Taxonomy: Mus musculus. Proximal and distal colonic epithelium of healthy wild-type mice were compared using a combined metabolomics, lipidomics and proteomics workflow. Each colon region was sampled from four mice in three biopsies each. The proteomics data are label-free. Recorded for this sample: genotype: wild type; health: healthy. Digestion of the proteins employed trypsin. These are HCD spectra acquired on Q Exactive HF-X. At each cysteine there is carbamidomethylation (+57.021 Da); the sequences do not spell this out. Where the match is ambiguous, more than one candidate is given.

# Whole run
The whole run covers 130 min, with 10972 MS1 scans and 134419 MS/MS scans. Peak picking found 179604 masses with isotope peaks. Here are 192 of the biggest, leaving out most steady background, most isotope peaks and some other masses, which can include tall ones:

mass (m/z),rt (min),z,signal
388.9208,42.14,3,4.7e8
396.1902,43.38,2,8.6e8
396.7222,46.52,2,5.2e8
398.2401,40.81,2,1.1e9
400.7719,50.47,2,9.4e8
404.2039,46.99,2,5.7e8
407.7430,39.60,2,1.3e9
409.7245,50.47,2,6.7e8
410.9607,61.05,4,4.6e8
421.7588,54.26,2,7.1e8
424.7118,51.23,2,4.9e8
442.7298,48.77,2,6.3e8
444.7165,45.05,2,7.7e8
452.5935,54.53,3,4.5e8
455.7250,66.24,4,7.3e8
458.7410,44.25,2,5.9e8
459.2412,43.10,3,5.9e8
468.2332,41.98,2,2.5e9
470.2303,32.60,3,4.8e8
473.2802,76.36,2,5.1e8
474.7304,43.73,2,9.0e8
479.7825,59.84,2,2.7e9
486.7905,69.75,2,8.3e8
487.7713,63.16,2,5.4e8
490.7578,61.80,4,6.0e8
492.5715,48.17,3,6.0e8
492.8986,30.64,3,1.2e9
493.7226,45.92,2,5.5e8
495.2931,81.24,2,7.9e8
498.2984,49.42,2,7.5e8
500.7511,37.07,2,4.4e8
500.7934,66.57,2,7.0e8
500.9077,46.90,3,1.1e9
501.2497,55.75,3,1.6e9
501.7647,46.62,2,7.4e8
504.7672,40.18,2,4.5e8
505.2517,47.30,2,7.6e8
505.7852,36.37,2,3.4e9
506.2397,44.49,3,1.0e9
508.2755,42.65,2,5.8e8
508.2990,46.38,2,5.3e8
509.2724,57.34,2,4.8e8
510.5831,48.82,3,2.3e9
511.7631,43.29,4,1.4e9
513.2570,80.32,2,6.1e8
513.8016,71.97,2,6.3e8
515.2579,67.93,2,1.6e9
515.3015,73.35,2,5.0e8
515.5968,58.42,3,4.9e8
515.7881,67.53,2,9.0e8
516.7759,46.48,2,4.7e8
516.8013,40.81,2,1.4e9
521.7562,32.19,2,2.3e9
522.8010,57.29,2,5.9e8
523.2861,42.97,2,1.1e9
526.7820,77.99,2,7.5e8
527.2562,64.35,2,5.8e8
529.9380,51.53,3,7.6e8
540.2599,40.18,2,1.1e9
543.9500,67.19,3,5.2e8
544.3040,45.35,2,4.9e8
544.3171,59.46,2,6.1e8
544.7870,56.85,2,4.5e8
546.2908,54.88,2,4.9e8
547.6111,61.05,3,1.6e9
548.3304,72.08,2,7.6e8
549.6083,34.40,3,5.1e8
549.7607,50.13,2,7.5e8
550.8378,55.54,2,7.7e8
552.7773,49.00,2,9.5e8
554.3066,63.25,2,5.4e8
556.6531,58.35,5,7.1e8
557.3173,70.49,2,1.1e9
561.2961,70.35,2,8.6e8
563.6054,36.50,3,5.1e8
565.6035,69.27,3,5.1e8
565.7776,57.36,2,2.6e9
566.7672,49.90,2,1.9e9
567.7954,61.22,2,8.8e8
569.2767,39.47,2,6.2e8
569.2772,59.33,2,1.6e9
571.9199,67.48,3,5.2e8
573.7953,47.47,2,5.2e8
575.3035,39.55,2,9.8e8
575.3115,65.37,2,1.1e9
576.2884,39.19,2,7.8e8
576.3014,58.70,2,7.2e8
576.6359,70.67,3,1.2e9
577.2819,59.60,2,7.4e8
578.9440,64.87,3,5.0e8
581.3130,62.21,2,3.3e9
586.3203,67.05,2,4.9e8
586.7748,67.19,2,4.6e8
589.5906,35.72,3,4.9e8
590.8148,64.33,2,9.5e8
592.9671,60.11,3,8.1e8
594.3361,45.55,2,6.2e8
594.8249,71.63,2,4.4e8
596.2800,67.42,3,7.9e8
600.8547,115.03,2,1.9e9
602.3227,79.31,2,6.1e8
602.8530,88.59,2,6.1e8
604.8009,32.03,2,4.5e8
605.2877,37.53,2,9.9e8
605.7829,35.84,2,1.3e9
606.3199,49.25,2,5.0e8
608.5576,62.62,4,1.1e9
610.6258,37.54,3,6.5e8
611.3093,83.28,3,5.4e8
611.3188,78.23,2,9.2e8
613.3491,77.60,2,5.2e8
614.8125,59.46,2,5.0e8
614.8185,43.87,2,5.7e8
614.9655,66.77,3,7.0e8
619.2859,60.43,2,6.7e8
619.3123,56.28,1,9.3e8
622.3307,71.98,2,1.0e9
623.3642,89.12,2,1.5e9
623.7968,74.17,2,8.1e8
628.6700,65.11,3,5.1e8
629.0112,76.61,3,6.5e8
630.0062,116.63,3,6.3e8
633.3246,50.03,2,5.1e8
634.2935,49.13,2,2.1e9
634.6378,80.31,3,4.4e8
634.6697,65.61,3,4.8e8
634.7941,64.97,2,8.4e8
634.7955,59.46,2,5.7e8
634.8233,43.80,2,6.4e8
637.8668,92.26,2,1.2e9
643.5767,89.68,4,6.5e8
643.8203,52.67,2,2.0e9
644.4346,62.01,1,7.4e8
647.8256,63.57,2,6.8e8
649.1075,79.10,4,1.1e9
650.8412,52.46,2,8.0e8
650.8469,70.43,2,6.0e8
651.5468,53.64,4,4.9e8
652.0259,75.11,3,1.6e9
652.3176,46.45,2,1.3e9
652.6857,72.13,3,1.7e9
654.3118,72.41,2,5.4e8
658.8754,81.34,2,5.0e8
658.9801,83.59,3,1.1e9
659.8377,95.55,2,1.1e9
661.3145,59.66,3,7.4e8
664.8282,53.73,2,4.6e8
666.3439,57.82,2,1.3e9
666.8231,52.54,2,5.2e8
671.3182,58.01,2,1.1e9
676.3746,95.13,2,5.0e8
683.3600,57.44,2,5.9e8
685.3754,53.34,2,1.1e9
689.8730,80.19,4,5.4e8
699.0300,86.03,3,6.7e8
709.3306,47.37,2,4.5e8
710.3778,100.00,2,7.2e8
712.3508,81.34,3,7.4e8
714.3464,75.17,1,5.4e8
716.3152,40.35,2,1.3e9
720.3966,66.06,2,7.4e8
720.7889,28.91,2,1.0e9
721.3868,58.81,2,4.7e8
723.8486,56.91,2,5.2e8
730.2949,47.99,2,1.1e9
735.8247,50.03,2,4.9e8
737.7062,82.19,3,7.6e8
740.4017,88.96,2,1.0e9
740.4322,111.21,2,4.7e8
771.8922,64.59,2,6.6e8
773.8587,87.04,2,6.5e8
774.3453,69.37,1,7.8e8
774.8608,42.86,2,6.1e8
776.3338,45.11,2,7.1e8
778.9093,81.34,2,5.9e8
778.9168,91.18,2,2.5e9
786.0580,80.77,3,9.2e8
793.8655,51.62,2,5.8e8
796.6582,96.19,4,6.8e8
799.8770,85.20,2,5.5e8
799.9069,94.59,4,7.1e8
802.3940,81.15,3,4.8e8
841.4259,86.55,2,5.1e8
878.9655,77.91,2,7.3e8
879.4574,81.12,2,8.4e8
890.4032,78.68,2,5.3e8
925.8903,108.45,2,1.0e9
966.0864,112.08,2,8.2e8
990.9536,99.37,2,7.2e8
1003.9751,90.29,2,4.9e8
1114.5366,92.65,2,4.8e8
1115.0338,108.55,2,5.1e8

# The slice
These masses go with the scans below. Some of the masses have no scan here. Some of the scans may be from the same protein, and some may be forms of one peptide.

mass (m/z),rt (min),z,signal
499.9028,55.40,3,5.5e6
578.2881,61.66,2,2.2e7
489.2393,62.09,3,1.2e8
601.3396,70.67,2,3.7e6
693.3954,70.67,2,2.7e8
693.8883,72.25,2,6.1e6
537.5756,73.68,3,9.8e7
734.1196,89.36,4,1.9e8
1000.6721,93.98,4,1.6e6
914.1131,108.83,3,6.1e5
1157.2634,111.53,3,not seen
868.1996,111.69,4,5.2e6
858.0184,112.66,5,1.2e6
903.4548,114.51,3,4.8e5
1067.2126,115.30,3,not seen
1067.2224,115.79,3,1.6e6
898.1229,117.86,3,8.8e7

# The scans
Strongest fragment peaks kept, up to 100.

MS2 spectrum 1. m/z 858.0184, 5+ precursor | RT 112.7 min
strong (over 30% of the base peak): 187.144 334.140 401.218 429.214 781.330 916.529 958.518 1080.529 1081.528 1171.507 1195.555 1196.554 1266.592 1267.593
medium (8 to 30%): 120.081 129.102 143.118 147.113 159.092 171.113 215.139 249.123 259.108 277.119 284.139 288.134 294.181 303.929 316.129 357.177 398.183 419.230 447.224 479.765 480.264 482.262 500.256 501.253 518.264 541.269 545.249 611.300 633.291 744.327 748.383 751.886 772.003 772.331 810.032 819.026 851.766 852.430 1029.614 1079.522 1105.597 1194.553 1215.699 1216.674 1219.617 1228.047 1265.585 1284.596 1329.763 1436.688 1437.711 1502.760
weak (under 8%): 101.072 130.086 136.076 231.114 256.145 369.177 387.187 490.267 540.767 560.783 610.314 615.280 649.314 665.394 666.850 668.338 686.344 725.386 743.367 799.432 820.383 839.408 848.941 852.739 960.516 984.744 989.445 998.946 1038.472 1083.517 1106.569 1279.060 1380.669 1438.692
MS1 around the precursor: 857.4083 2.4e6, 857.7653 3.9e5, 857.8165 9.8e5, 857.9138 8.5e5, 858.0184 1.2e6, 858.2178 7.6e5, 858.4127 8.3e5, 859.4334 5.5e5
Call: TIPMDGEHFCFTRHEPVGVCGQIIPWNFPLVMQGWK as its M+2 isotope, probability 0.80; or TIPMDGEHFCFTRHEPVGVCGQ[Deamidated]IIPWNFPLVMQGWK as its M+1 isotope, probability 0.10
Identified fragments (best match):
* 101.072 = Q immonium
* 120.081 = F immonium
* 129.102 = y1-H2O
* 130.086 = y1-NH3
* 147.113 = y1
* 159.092 = W immonium
* 187.144 = a2
* 215.139 = b2
* 294.181 = b3-H2O
* 398.183 = int. PWN
* 479.765 = y8++
* 480.264 = y8++ iso1
* 501.253 = y4-NH3
* 518.264 = y4
* 545.249 = int. PWNF
* 610.314 = y10++
* 615.280 = b6
* 649.314 = y5
* 743.367 = y12-NH3++
* 744.327 = b7
* 748.383 = y6
* 751.886 = y12++
* 810.032 = b21+++
* 958.518 = y8
* 1105.597 = y9
* 1219.617 = y10
* 1502.760 = y12

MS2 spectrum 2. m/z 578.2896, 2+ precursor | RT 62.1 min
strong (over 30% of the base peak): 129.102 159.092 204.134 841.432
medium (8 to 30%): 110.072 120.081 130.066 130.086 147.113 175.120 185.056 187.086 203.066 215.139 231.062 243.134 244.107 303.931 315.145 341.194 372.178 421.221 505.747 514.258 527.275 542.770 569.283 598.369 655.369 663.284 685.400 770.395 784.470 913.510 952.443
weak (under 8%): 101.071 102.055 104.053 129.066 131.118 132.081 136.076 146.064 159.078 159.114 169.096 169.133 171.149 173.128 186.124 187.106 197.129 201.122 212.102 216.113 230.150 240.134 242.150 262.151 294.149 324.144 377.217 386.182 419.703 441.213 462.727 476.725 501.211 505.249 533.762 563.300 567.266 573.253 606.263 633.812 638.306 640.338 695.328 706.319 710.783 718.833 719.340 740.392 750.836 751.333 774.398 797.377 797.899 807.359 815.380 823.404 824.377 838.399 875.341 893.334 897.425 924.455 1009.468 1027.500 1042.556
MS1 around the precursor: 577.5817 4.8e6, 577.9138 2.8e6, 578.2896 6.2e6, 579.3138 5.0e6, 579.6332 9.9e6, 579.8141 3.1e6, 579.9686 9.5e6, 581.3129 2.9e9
Call: AGWADKWHGK, probability 0.99
Identified fragments:
* 101.071 = a2
* 110.072 = H immonium
* 129.066 = b2
* 129.102 = y1-H2O
* 130.086 = y1-NH3
* 147.113 = y1
* 159.092 = W immonium
* 186.124 = y2-H2O
* 187.106 = y2-NH3
* 204.134 = y2
* 216.113 = int. GW-CO
* 244.107 = int. GW
* 315.145 = b3
* 324.144 = int. WH
* 341.194 = y3
* 386.182 = b4
* 421.221 = y7++
* 476.725 = b8++
* 501.211 = b5
* 505.249 = y8-H2O++
* 505.747 = y8-NH3++
* 514.258 = y8++
* 527.275 = y4
* 533.762 = y9-H2O++
* 542.770 = y9++
* 567.266 = int. DKWH
* 569.283 = parent-H2O++
* 655.369 = y5
* 770.395 = y6
* 797.377 = b7-H2O
* 815.380 = b7
* 841.432 = y7
* 952.443 = b8
* 1009.468 = b9

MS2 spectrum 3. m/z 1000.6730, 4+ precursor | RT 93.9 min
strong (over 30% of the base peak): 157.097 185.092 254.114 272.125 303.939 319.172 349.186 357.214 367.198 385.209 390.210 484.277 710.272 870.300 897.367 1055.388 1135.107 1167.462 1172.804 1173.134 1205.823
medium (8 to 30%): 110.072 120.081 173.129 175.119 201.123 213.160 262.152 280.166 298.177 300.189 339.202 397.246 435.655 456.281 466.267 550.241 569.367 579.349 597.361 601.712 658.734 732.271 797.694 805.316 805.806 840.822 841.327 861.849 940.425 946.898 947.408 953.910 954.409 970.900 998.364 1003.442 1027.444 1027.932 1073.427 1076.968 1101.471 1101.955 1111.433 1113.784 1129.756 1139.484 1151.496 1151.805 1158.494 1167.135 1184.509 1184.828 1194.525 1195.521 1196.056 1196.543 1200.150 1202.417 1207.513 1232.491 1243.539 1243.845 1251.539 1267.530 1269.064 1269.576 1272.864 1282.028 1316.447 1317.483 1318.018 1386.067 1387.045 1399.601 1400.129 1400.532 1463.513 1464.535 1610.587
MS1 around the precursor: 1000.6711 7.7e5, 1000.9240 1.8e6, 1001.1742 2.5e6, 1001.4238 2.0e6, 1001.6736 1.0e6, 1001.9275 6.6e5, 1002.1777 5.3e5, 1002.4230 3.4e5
Call: SPSIVLADADMEHAVDQCHEALFFNM[Oxidation]GQCCCAGSR, probability 0.99
Identified fragments:
* 110.072 = H immonium
* 120.081 = F immonium
* 157.097 = a2
* 173.129 = int. SI-CO
* 175.119 = y1
* 185.092 = b2
* 201.123 = int. SI
* 213.160 = int. IV
* 254.114 = b3-H2O
* 262.152 = y2
* 272.125 = b3
* 280.166 = int. PSI-H2O
* 298.177 = int. PSI
* 319.172 = y3
* 357.214 = a4
* 367.198 = b4-H2O
* 385.209 = b4
* 390.210 = y4
* 397.246 = int. PSIV
* 435.655 = y7++
* 456.281 = a5
* 466.267 = b5-H2O
* 484.277 = b5
* 550.241 = y5
* 569.367 = a6
* 579.349 = b6-H2O
* 597.361 = b6
* 601.712 = y10++
* 658.734 = y11++
* 710.272 = y6
* 732.271 = y12++
* 805.806 = y13++
* 870.300 = y7
* 998.364 = y8
* 1055.388 = y9
* 1111.433 = y28+++
* 1135.107 = y29+++
* 1172.804 = y30+++
* 1173.134 = y30+++ iso1
* 1202.417 = y10
* 1205.823 = y31+++
* 1269.064 = b23++
* 1269.576 = b23++ iso1
* 1316.447 = y11
* 1386.067 = y23++
* 1463.513 = y12
* 1610.587 = y13

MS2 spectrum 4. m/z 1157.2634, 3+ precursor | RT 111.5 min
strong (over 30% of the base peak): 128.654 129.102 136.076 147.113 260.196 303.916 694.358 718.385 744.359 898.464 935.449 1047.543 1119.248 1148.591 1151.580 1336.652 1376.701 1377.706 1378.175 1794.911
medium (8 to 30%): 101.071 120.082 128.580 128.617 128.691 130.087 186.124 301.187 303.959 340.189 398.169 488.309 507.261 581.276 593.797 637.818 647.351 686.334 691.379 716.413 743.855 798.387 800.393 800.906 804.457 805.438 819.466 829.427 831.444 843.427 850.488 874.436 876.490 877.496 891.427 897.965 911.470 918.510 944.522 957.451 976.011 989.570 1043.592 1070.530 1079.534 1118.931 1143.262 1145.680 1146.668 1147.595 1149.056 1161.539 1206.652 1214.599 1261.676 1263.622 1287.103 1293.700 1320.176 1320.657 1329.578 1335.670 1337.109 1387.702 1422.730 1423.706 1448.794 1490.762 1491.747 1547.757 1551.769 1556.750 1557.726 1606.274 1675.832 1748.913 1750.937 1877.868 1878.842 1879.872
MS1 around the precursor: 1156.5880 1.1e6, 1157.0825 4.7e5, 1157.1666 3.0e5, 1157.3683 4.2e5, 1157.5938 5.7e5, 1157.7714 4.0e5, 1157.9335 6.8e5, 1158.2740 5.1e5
Call: DRVYLASLETLDNGKPFQESYVLDLDEVIK, probability 0.99
Identified fragments:
* 101.071 = Q immonium
* 120.082 = F immonium
* 129.102 = y1-H2O
* 130.087 = y1-NH3
* 136.076 = Y immonium
* 147.113 = y1
* 260.196 = y2
* 488.309 = y4
* 647.351 = b5
* 716.413 = y6
* 718.385 = b6
* 829.427 = b15-H2O++
* 831.444 = y7
* 897.965 = y15++
* 918.510 = b8
* 944.522 = y8
* 1043.592 = y9
* 1047.543 = b9
* 1148.591 = b10
* 1151.580 = parent-NH3+++
* 1206.652 = y10
* 1261.676 = b11
* 1263.622 = b22++
* 1293.700 = y11
* 1320.176 = b23++
* 1376.701 = b12
* 1377.706 = b24++
* 1422.730 = y12
* 1490.762 = b13
* 1491.747 = b26++
* 1547.757 = b14
* 1675.832 = b15
* 1794.911 = y15

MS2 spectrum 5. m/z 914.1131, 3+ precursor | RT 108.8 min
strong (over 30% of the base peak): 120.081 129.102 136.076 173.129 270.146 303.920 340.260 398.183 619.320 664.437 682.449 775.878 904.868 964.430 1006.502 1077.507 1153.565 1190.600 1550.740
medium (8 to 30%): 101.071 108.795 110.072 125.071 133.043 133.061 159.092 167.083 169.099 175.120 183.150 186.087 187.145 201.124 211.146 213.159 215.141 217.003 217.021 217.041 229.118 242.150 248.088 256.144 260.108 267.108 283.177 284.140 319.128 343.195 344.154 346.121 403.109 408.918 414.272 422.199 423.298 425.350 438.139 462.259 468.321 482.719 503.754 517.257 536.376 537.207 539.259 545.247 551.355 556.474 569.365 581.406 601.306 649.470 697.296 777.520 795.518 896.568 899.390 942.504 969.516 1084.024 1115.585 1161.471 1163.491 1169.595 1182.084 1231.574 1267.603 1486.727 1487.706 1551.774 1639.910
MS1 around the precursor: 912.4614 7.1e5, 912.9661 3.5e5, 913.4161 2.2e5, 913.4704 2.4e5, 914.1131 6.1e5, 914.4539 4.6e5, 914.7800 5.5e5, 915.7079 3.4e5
Call: HEPVGVCGQIIPWNFPLVM[Oxidation]QGW[Dioxidation]K, probability 0.40
Identified fragments:
* 101.071 = Q immonium
* 110.072 = H immonium
* 120.081 = F immonium
* 129.102 = y1-H2O
* 133.043 = C(cam) immonium
* 159.092 = W immonium
* 267.108 = b2
* 398.183 = int. PWN
* 422.199 = y3
* 482.719 = b9++
* 503.754 = y8++
* 539.259 = b10++
* 545.247 = int. PWNF
* 601.306 = b6-H2O
* 619.320 = b6
* 697.296 = y5
* 775.878 = y12++
* 942.504 = y8-CH4SO
* 964.430 = b9
* 1006.502 = y8
* 1077.507 = b10
* 1153.565 = y9
* 1190.600 = b11
* 1267.603 = y10
* 1550.740 = y12

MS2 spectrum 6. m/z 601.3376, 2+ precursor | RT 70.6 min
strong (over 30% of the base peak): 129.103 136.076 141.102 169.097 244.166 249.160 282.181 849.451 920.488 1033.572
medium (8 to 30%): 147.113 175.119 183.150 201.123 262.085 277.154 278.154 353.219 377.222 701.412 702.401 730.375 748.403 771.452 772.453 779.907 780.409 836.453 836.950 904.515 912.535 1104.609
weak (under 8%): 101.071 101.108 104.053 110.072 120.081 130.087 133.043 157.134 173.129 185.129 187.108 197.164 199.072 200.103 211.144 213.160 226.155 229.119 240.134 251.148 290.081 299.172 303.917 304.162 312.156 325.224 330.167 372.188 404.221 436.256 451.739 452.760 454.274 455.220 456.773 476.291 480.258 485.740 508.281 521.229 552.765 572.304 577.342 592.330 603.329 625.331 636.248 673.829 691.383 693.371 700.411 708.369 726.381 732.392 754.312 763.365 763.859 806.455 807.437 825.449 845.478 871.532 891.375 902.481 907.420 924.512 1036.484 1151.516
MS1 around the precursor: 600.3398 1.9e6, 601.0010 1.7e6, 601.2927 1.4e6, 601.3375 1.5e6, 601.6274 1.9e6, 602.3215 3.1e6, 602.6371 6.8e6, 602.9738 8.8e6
Call: PALATGNTVVMK, probability 0.99
Identified fragments:
* 101.108 = K immonium
* 104.053 = M immonium
* 129.103 = y1-H2O
* 130.087 = y1-NH3
* 141.102 = a2
* 147.113 = y1
* 157.134 = int. AL-CO
* 169.097 = b2
* 173.129 = int. TV-CO
* 185.129 = int. AL
* 201.123 = int. TV
* 278.154 = y2
* 282.181 = b3
* 325.224 = a4
* 353.219 = b4
* 372.188 = int. GNTV
* 377.222 = y3
* 436.256 = b5-H2O
* 451.739 = y9-H2O++
* 476.291 = y4
* 508.281 = y10-H2O++
* 577.342 = y5
* 592.330 = parent-H2O++
* 625.331 = b7
* 691.383 = y6
* 708.369 = b8-H2O
* 726.381 = b8
* 748.403 = y7
* 807.437 = b9-H2O
* 825.449 = b9
* 849.451 = y8
* 902.481 = y9-H2O
* 920.488 = y9
* 924.512 = b10
* 1033.572 = y10
* 1104.609 = y11

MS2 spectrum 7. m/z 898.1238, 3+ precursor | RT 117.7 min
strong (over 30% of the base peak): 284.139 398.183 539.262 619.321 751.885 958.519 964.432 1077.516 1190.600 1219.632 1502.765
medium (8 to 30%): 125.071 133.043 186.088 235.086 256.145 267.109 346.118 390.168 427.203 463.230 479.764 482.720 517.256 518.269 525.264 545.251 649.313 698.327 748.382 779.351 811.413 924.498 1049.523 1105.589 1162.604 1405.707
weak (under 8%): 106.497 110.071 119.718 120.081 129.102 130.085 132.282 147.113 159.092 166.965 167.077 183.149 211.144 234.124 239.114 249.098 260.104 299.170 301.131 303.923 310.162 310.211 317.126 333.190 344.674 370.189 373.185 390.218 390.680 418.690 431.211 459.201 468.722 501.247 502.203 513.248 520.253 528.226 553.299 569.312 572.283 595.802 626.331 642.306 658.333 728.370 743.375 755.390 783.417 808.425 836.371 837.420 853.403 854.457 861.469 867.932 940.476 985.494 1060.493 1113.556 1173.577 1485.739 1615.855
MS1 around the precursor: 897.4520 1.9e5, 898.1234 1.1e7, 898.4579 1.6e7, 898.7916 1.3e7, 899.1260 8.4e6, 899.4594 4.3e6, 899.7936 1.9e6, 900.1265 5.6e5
Call: HEPVGVCGQIIPWNFPLVMQGWK, probability 0.99
Identified fragments:
* 110.071 = H immonium
* 120.081 = F immonium
* 129.102 = y1-H2O
* 130.085 = y1-NH3
* 133.043 = C(cam) immonium
* 147.113 = y1
* 159.092 = W immonium
* 183.149 = int. IP-CO
* 186.088 = int. GQ
* 211.144 = int. IP
* 239.114 = a2
* 249.098 = b2-H2O
* 256.145 = int. PW-CO
* 260.104 = int. VC
* 267.109 = b2
* 284.139 = int. PW
* 299.170 = int. GQI
* 301.131 = int. WN
* 310.162 = b6++
* 310.211 = int. PLV
* 317.126 = int. GVC
* 333.190 = y2
* 346.118 = int. CGQ
* 373.185 = y3-NH3
* 390.218 = y3
* 398.183 = int. PWN
* 418.690 = b8++
* 459.201 = int. CGQI
* 463.230 = b4
* 479.764 = y8++
* 482.720 = b9++
* 501.247 = y4-NH3
* 513.248 = int. PVGVC
* 518.269 = y4
* 520.253 = b5
* 539.262 = b10++
* 545.251 = int. PWNF
* 553.299 = y9++
* 569.312 = int. PLVMQ
* 595.802 = b11++
* 619.321 = b6
* 626.331 = int. PLVMQG
* 642.306 = int. PWNFP
* 649.313 = y5
* 728.370 = b13-H2O++
* 743.375 = y12-NH3++
* 748.382 = y6
* 751.885 = y12++
* 755.390 = int. PWNFPL
* 779.351 = b7
* 808.425 = y13++
* 836.371 = b8
* 861.469 = y7
* 867.932 = b15++
* 958.519 = y8
* 964.432 = b9
* 1049.523 = a10
* 1060.493 = b10-NH3
* 1077.516 = b10
* 1105.589 = y9
* 1162.604 = a11
* 1173.577 = b11-NH3
* 1190.600 = b11
* 1219.632 = y10
* 1405.707 = y11
* 1485.739 = y12-NH3
* 1502.765 = y12
* 1615.855 = y13

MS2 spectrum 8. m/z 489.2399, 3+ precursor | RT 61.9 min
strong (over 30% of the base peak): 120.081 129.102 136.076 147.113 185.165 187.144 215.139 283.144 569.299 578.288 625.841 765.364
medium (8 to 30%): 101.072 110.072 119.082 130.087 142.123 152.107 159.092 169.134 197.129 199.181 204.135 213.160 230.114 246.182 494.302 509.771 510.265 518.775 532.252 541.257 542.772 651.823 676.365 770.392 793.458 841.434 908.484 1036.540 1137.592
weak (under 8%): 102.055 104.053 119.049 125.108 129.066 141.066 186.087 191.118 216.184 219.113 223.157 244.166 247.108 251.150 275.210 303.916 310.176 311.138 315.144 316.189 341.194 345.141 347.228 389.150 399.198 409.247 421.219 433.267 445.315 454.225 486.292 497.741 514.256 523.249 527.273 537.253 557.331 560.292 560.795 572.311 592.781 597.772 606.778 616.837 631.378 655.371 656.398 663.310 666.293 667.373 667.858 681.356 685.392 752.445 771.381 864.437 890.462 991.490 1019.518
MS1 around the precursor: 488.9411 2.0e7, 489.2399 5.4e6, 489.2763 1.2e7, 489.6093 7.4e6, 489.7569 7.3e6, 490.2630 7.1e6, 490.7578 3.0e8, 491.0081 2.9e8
Against scan 2, the neutral mass is about 310.13 Da heavier. Recurring here: scan 2's y3, y4, y5, y6, y7, y7++, y8++ and y9++.
Call: YFAGWADKWHGK, probability 0.99
Identified fragments:
* 110.072 = H immonium
* 120.081 = F immonium
* 129.102 = y1-H2O
* 130.087 = y1-NH3
* 136.076 = Y immonium
* 147.113 = y1
* 159.092 = W immonium
* 204.135 = y2
* 283.144 = a2
* 311.138 = b2
* 315.144 = int. AGW
* 341.194 = y3
* 421.219 = y7++
* 514.256 = y8++
* 527.273 = y4
* 542.772 = y9++
* 578.288 = y10++
* 651.823 = y11++
* 655.371 = y5
* 770.392 = y6
* 841.434 = y7
Another precursor seems to contribute: LTITQDGNKFTVK, 3+, precursor 488.94. Ions: b2 215.139, y2 246.182, y3 347.228, b5 557.331, y7 793.458, y8 908.484, y9 1036.540, y10 1137.592

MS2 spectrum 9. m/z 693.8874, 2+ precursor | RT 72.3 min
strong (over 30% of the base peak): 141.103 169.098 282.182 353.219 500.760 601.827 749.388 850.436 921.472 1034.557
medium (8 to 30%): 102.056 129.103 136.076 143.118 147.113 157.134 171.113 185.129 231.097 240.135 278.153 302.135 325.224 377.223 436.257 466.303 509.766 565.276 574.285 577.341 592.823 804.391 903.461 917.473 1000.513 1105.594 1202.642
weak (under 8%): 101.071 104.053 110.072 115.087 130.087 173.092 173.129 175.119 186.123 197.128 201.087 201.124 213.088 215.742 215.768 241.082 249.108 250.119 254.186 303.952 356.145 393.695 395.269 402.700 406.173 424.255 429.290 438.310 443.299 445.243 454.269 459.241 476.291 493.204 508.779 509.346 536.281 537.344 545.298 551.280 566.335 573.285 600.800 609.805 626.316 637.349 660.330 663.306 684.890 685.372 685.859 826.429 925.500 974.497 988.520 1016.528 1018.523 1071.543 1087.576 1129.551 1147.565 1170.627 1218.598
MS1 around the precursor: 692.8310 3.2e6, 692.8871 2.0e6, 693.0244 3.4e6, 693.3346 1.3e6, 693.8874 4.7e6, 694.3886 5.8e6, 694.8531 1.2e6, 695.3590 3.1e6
Relative to scan 6, this peptide measures about 185.10 Da heavier. Recurring here: scan 6's y1, y2, y3, y4 and y5. Moved by the same mass: scan 6's y8 to 1034.557 (y10 here), y9 to 1105.594 (y11 here).
Call: LAPALATGN[Deamidated]TVVMK, probability 0.98
Identified fragments:
* 104.053 = M immonium
* 129.103 = y1-H2O
* 130.087 = y1-NH3
* 141.103 = int. AP-CO
* 147.113 = y1
* 157.134 = a2
* 169.098 = int. AP
* 173.092 = int. AT
* 173.129 = int. TV-CO
* 185.129 = b2
* 201.124 = int. TV
* 240.135 = int. APA
* 254.186 = a3
* 278.153 = y2
* 282.182 = b3
* 325.224 = a4
* 353.219 = b4
* 377.223 = y3
* 438.310 = a5
* 454.269 = int. PALAT
* 466.303 = b5
* 476.291 = y4
* 508.779 = y10-H2O++
* 509.346 = a6
* 537.344 = b6
* 577.341 = y5
* 592.823 = y12-H2O++
* 601.827 = y12++
* 637.349 = y13++
* 685.372 = parent-NH3++
* 749.388 = y7
* 850.436 = y8
* 903.461 = y9-H2O
* 921.472 = y9
* 1034.557 = y10
* 1087.576 = y11-H2O
* 1105.594 = y11
* 1202.642 = y12

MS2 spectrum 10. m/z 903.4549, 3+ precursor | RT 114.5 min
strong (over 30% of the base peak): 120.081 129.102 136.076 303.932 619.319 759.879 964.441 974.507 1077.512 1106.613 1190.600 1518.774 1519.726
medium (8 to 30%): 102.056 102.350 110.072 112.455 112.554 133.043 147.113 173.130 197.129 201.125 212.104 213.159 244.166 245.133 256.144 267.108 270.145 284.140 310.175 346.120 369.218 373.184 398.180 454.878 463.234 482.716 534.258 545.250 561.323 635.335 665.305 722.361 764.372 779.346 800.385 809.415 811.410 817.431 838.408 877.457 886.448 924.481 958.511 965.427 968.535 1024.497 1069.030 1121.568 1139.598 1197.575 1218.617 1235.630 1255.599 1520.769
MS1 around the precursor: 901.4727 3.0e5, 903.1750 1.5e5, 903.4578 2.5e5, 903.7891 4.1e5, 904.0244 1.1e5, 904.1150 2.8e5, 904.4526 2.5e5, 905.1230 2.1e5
Compared with scan 7, this peptide measures about 15.99 Da heavier. The peaks in common include that scan's b4, b6, b7, b9, b9++, b10, b11 and y1. Moved by the same mass: that scan's y5 to 665.305, y6 to 764.372, y7 to 877.457, y8 to 974.507, y9 to 1121.568.
Call: HEPVGVCGQIIPWNFPLVM[Oxidation]QGWK, probability 0.98
Identified fragments:
* 102.056 = E immonium
* 110.072 = H immonium
* 120.081 = F immonium
* 129.102 = y1-H2O
* 133.043 = C(cam) immonium
* 147.113 = y1
* 197.129 = int. PV
* 213.159 = int. LV
* 256.144 = int. PW-CO
* 267.108 = b2
* 284.140 = int. PW
* 346.120 = int. CGQ
* 373.184 = y3-NH3
* 398.180 = int. PWN
* 463.234 = b4
* 482.716 = b9++
* 545.250 = int. PWNF
* 619.319 = b6
* 635.335 = b12-H2O++
* 665.305 = y5
* 759.879 = y12++
* 764.372 = y6
* 779.346 = b7
* 877.457 = y7
* 964.441 = b9
* 974.507 = y8
* 1077.512 = b10
* 1121.568 = y9
* 1190.600 = b11
* 1218.617 = y10-NH3
* 1235.630 = y10
* 1518.774 = y12

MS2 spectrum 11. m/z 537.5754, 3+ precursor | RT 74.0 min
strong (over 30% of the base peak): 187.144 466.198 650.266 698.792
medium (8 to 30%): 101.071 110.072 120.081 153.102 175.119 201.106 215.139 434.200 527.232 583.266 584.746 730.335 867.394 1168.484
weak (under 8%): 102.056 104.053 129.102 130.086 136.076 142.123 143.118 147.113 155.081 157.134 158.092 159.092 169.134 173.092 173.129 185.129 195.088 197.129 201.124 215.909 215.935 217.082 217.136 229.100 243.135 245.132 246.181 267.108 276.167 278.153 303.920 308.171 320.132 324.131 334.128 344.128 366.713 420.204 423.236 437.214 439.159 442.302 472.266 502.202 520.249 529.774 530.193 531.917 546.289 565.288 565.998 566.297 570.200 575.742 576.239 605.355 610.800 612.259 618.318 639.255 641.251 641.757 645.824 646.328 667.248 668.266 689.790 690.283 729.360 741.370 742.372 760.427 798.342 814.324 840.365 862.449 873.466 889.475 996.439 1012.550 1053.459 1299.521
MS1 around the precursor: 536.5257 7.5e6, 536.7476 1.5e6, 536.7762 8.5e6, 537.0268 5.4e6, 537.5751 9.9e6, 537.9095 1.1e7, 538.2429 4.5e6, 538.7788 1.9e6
Call: TIPMDGEHFCFTR, probability 0.99
Identified fragments:
* 102.056 = E immonium
* 104.053 = M immonium
* 110.072 = H immonium
* 120.081 = F immonium
* 158.092 = y1-NH3
* 175.119 = y1
* 187.144 = a2
* 197.129 = b2-H2O
* 201.106 = int. PM-CO
* 215.139 = b2
* 229.100 = int. PM
* 267.108 = int. EH
* 276.167 = y2
* 324.131 = int. GEH
* 344.128 = int. PMD
* 423.236 = y3
* 434.200 = y6++
* 439.159 = int. DGEH
* 466.198 = y11+++
* 527.232 = y8++
* 530.193 = int. PMDGE
* 575.742 = y9-H2O++
* 576.239 = y9-NH3++
* 583.266 = y4
* 584.746 = y9++
* 641.757 = y10-NH3++
* 650.266 = y10++
* 667.248 = int. PMDGEH
* 689.790 = y11-H2O++
* 690.283 = y11-NH3++
* 698.792 = y11++
* 730.335 = y5
* 867.394 = y6
* 996.439 = y7
* 1053.459 = y8
* 1168.484 = y9
* 1299.521 = y10

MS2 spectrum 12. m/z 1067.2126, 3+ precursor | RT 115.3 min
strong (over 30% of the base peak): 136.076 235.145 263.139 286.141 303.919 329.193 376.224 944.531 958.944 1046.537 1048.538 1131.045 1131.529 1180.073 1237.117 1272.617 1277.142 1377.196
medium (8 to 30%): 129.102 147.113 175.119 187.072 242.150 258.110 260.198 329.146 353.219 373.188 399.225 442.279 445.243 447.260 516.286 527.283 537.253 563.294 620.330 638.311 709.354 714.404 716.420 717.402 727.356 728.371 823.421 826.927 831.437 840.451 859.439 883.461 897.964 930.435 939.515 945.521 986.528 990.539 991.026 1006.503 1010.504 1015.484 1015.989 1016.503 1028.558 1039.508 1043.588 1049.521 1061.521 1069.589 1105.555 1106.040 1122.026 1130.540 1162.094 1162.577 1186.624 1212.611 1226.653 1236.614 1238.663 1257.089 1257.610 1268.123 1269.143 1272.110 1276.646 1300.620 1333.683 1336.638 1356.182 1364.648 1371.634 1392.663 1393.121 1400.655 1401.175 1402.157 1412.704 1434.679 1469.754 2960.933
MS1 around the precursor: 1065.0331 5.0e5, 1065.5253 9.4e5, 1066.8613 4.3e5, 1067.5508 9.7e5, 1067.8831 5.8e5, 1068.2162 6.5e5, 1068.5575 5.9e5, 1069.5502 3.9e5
Compared with scan 4, this peptide measures about 270.15 Da lighter. The peaks in common include that scan's y1, y2, y6, y7, y8, y9 and y15++.
Call: VYLASLETLDN[Deamidated]GKPFQESYVLDLDEVIK, probability 0.90; or VYLASLETLDNGKPFQ[Deamidated]ESYVLDLDEVIK, probability 0.05
Identified fragments (best match):
* 129.102 = y1-H2O
* 136.076 = Y immonium
* 147.113 = y1
* 235.145 = a2
* 260.198 = y2
* 263.139 = b2
* 373.188 = int. PFQ
* 376.224 = b3
* 447.260 = b4
* 516.286 = b5-H2O
* 716.420 = y6
* 831.437 = y7
* 897.964 = y15++
* 944.531 = y8
* 990.539 = b9
* 1039.508 = y18-NH3++
* 1043.588 = y9
* 1105.555 = y19++
* 1162.094 = y20++
* 1212.611 = y21++
* 1268.123 = y22-H2O++
* 1277.142 = y22++
* 1333.683 = y23++
* 1377.196 = y24++
* 1412.704 = y25++

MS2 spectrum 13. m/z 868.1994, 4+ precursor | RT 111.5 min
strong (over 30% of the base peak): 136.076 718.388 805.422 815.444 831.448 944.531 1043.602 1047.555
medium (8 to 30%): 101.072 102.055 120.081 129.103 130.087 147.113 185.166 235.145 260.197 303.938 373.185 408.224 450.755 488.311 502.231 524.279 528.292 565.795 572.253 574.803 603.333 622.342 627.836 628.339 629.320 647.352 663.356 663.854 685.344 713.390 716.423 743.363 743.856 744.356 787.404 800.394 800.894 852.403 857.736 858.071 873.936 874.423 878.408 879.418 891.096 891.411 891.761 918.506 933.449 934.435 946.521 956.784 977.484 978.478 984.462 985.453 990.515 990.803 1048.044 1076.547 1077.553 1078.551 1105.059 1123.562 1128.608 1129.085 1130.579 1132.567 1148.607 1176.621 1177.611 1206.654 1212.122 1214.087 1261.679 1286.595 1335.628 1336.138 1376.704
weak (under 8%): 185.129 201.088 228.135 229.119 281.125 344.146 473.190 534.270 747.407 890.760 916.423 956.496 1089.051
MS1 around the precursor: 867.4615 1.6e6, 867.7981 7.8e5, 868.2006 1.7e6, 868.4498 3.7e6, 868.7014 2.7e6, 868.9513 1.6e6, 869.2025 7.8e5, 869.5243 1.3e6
The same neutral mass as scan 4, at another charge and at about the same time. Shared peaks include that scan's y1, y2, y4, y6, y7, y8, y9 and y10.
Call: DRVYLASLETLDNGKPFQESYVLDLDEVIK, probability 0.99
Identified fragments:
* 101.072 = Q immonium
* 102.055 = E immonium
* 120.081 = F immonium
* 129.103 = y1-H2O
* 130.087 = y1-NH3
* 136.076 = Y immonium
* 147.113 = y1
* 185.129 = int. LA
* 229.119 = int. LD
* 260.197 = y2
* 344.146 = int. DLD
* 373.185 = int. PFQ
* 450.755 = b8-H2O++
* 473.190 = int. DLDE
* 488.311 = y4
* 502.231 = int. PFQE
* 524.279 = b9++
* 534.270 = b4
* 565.795 = b10-H2O++
* 574.803 = b10++
* 603.333 = y5
* 622.342 = b11-H2O++
* 647.352 = b5
* 716.423 = y6
* 718.388 = b6
* 787.404 = b7-H2O
* 805.422 = b7
* 831.448 = y7
* 918.506 = b8
* 944.531 = y8
* 956.496 = b25+++
* 990.515 = y17++
* 1043.602 = y9
* 1047.555 = b9
* 1089.051 = b19++
* 1105.059 = y19++
* 1123.562 = b20-H2O++
* 1130.579 = b10-H2O
* 1132.567 = b20++
* 1148.607 = b10
* 1206.654 = y10
* 1212.122 = y21++
* 1214.087 = b21++
* 1261.679 = b11
* 1376.704 = b12

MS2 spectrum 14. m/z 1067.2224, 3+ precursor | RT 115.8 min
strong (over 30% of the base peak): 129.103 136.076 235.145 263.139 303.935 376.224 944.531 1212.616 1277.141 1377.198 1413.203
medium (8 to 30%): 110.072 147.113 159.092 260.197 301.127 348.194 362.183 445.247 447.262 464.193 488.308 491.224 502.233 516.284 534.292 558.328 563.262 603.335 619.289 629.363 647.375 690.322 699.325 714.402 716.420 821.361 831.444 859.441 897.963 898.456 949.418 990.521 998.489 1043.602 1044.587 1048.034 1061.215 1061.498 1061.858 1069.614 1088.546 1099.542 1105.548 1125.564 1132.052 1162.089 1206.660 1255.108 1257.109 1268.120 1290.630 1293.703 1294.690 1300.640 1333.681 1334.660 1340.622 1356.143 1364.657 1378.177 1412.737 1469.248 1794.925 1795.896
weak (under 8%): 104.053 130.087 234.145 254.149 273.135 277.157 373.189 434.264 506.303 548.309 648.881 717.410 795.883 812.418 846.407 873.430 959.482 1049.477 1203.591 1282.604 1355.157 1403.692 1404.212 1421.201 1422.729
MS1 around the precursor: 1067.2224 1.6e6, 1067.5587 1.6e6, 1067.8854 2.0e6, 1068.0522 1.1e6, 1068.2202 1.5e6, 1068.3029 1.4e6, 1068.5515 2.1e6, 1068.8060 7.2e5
The same precursor as scan 12 and at about the same time. Recurring here: that scan's y9, y15++, y19++, y20++, y21++, y22++, y23++ and y24++.
Call: VYLASLETLDN[Deamidated]GKPFQESYVLDLDEVIK, probability 0.98
Identified fragments:
* 129.103 = y1-H2O
* 130.087 = y1-NH3
* 136.076 = Y immonium
* 147.113 = y1
* 235.145 = a2
* 260.197 = y2
* 263.139 = b2
* 277.157 = int. YL
* 348.194 = int. YLA
* 373.189 = int. PFQ
* 376.224 = b3
* 447.262 = b4
* 488.308 = y4
* 502.233 = int. PFQE
* 516.284 = b5-H2O
* 534.292 = b5
* 603.335 = y5
* 629.363 = b6-H2O
* 647.375 = b6
* 716.420 = y6
* 831.444 = y7
* 897.963 = y15++
* 944.531 = y8
* 990.521 = y17++
* 1043.602 = y9
* 1048.034 = y18++
* 1061.215 = parent-H2O+++
* 1105.548 = y19++
* 1162.089 = y20++
* 1203.591 = b11-NH3
* 1206.660 = y10
* 1212.616 = y21++
* 1268.120 = y22-H2O++
* 1277.141 = y22++
* 1290.630 = b23-NH3++
* 1293.703 = y11
* 1333.681 = y23++
* 1377.198 = y24++
* 1404.212 = y25-NH3++
* 1421.201 = b25++
* 1422.729 = y12
* 1469.248 = y26++
* 1794.925 = y15

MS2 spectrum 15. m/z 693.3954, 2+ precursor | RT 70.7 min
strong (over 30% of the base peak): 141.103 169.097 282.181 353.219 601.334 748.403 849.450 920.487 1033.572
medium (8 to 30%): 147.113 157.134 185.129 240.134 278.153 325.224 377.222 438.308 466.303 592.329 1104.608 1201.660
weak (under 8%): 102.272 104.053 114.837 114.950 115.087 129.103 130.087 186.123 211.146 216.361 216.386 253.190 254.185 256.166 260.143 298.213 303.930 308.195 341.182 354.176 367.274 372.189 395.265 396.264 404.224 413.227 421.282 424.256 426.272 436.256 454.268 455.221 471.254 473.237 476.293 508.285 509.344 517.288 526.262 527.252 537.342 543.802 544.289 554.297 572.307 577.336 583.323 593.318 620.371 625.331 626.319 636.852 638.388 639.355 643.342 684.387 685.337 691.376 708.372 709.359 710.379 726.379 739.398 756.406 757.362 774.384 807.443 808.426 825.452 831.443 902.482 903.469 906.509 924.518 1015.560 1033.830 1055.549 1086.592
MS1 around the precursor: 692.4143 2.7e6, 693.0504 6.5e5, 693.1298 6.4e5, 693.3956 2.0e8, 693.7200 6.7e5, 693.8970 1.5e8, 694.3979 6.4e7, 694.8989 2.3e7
Against scan 9, this peptide measures about 0.98 Da lighter. The peaks in common include that scan's b4, b5, b6, y1, y2, y3, y4 and y5. Shifted by that mass: scan 9's y7 to 748.403, y8 to 849.450, y9 to 920.487, y10 to 1033.572, y11 to 1104.608.
Call: LAPALATGNTVVMK, probability 0.99
Identified fragments:
* 104.053 = M immonium
* 129.103 = y1-H2O
* 130.087 = y1-NH3
* 141.103 = int. AP-CO
* 147.113 = y1
* 157.134 = a2
* 169.097 = int. AP
* 185.129 = b2
* 240.134 = int. APA
* 254.185 = a3
* 256.166 = int. ALA
* 260.143 = y2-H2O
* 278.153 = y2
* 282.181 = b3
* 325.224 = a4
* 353.219 = b4
* 372.189 = int. GNTV
* 377.222 = y3
* 438.308 = a5
* 454.268 = int. PALAT
* 466.303 = b5
* 476.293 = y4
* 508.285 = y10-H2O++
* 509.344 = a6
* 517.288 = y10++
* 537.342 = b6
* 543.802 = y11-H2O++
* 544.289 = y11-NH3++
* 577.336 = y5
* 592.329 = y12-H2O++
* 601.334 = y12++
* 620.371 = b7-H2O
* 636.852 = y13++
* 638.388 = b7
* 684.387 = parent-H2O++
* 691.376 = y6
* 748.403 = y7
* 831.443 = y8-H2O
* 849.450 = y8
* 902.482 = y9-H2O
* 903.469 = y9-NH3
* 920.487 = y9
* 1015.560 = y10-H2O
* 1033.572 = y10
* 1086.592 = y11-H2O
* 1104.608 = y11
* 1201.660 = y12

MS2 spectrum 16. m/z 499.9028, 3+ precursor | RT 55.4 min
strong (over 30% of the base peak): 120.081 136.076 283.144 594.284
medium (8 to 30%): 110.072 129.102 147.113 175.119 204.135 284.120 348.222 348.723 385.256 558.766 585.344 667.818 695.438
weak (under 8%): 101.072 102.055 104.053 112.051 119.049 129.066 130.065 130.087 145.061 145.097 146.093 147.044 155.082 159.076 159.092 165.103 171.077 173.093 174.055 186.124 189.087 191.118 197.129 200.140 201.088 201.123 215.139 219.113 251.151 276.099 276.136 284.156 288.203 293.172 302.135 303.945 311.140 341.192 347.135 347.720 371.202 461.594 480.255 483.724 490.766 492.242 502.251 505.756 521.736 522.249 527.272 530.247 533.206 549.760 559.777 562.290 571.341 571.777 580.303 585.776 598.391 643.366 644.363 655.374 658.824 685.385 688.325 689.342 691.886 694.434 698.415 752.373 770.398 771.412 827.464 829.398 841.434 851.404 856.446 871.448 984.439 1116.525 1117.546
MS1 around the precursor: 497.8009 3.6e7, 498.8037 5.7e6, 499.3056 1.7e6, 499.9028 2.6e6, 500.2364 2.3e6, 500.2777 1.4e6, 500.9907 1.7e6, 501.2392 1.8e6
Against scan 8, the neutral mass is about 31.99 Da heavier. The peaks in common include that scan's b2, y1, y2, y3, y4, y5, y6 and y7. Moved by the same mass, divided by the ion's charge: that scan's y9++ to 558.766, y10++ to 594.284, y11++ to 667.818.
Call: YFAGW[Dioxidation]ADKWHGK, probability 0.90
Identified fragments:
* 101.072 = int. AG-CO
* 110.072 = H immonium
* 120.081 = F immonium
* 129.066 = int. AG
* 129.102 = y1-H2O
* 130.087 = y1-NH3
* 136.076 = Y immonium
* 147.113 = y1
* 159.092 = W immonium
* 186.124 = y2-H2O
* 191.118 = int. FA-CO
* 204.135 = y2
* 219.113 = int. FA
* 276.099 = int. GW[Dioxidation]
* 276.136 = int. FAG
* 283.144 = a2
* 311.140 = b2
* 341.192 = y3
* 347.135 = int. AGW[Dioxidation]
* 521.736 = y8-NH3++
* 527.272 = y4
* 549.760 = y9-H2O++
* 558.766 = y9++
* 585.776 = y10-NH3++
* 594.284 = y10++
* 655.374 = y5
* 667.818 = y11++
* 770.398 = y6
* 841.434 = y7
* 1116.525 = y9

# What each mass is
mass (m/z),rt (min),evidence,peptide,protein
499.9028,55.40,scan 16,YFAGW[Dioxidation]ADKWHGK,Aldh1b1
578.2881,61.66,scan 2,AGWADKWHGK,Aldh1b1
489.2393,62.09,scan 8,YFAGWADKWHGK,Aldh1b1
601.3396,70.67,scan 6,PALATGNTVVMK,Aldh1b1
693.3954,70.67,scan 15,LAPALATGNTVVMK,Aldh1b1
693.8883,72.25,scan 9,LAPALATGN[Deamidated]TVVMK,Aldh1b1
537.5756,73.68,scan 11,TIPMDGEHFCFTR,Aldh1b1
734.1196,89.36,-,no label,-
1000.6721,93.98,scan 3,SPSIVLADADMEHAVDQCHEALFFNM[Oxidation]GQCCCAGSR,Aldh1b1
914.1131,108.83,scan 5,HEPVGVCGQIIPWNFPLVM[Oxidation]QGW[Dioxidation]K (only a guess),"Aldh1b1, if the peptide is right"
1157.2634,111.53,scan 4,DRVYLASLETLDNGKPFQESYVLDLDEVIK,Aldh1b1
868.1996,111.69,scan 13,DRVYLASLETLDNGKPFQESYVLDLDEVIK,Aldh1b1
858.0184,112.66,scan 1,TIPMDGEHFCFTRHEPVGVCGQIIPWNFPLVMQGWK as its M+2 isotope (uncertain),Aldh1b1
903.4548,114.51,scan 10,HEPVGVCGQIIPWNFPLVM[Oxidation]QGWK,Aldh1b1
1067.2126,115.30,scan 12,VYLASLETLDN[Deamidated]GKPFQESYVLDLDEVIK (site uncertain),Aldh1b1
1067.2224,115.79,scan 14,VYLASLETLDN[Deamidated]GKPFQESYVLDLDEVIK,Aldh1b1
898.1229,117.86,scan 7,HEPVGVCGQIIPWNFPLVMQGWK,Aldh1b1

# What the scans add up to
- Scans 1, 2, 3, 4, 6, 7, 8, 9, 10, 11, 12, 13, 14, 15 and 16: 10 peptides of Aldehyde dehydrogenase X, mitochondrial (Aldh1b1, Q9CZS1). These scans cover residues 117-146, 150-211 and 292-326 of its 519 residues. Scan 5 may belong here too.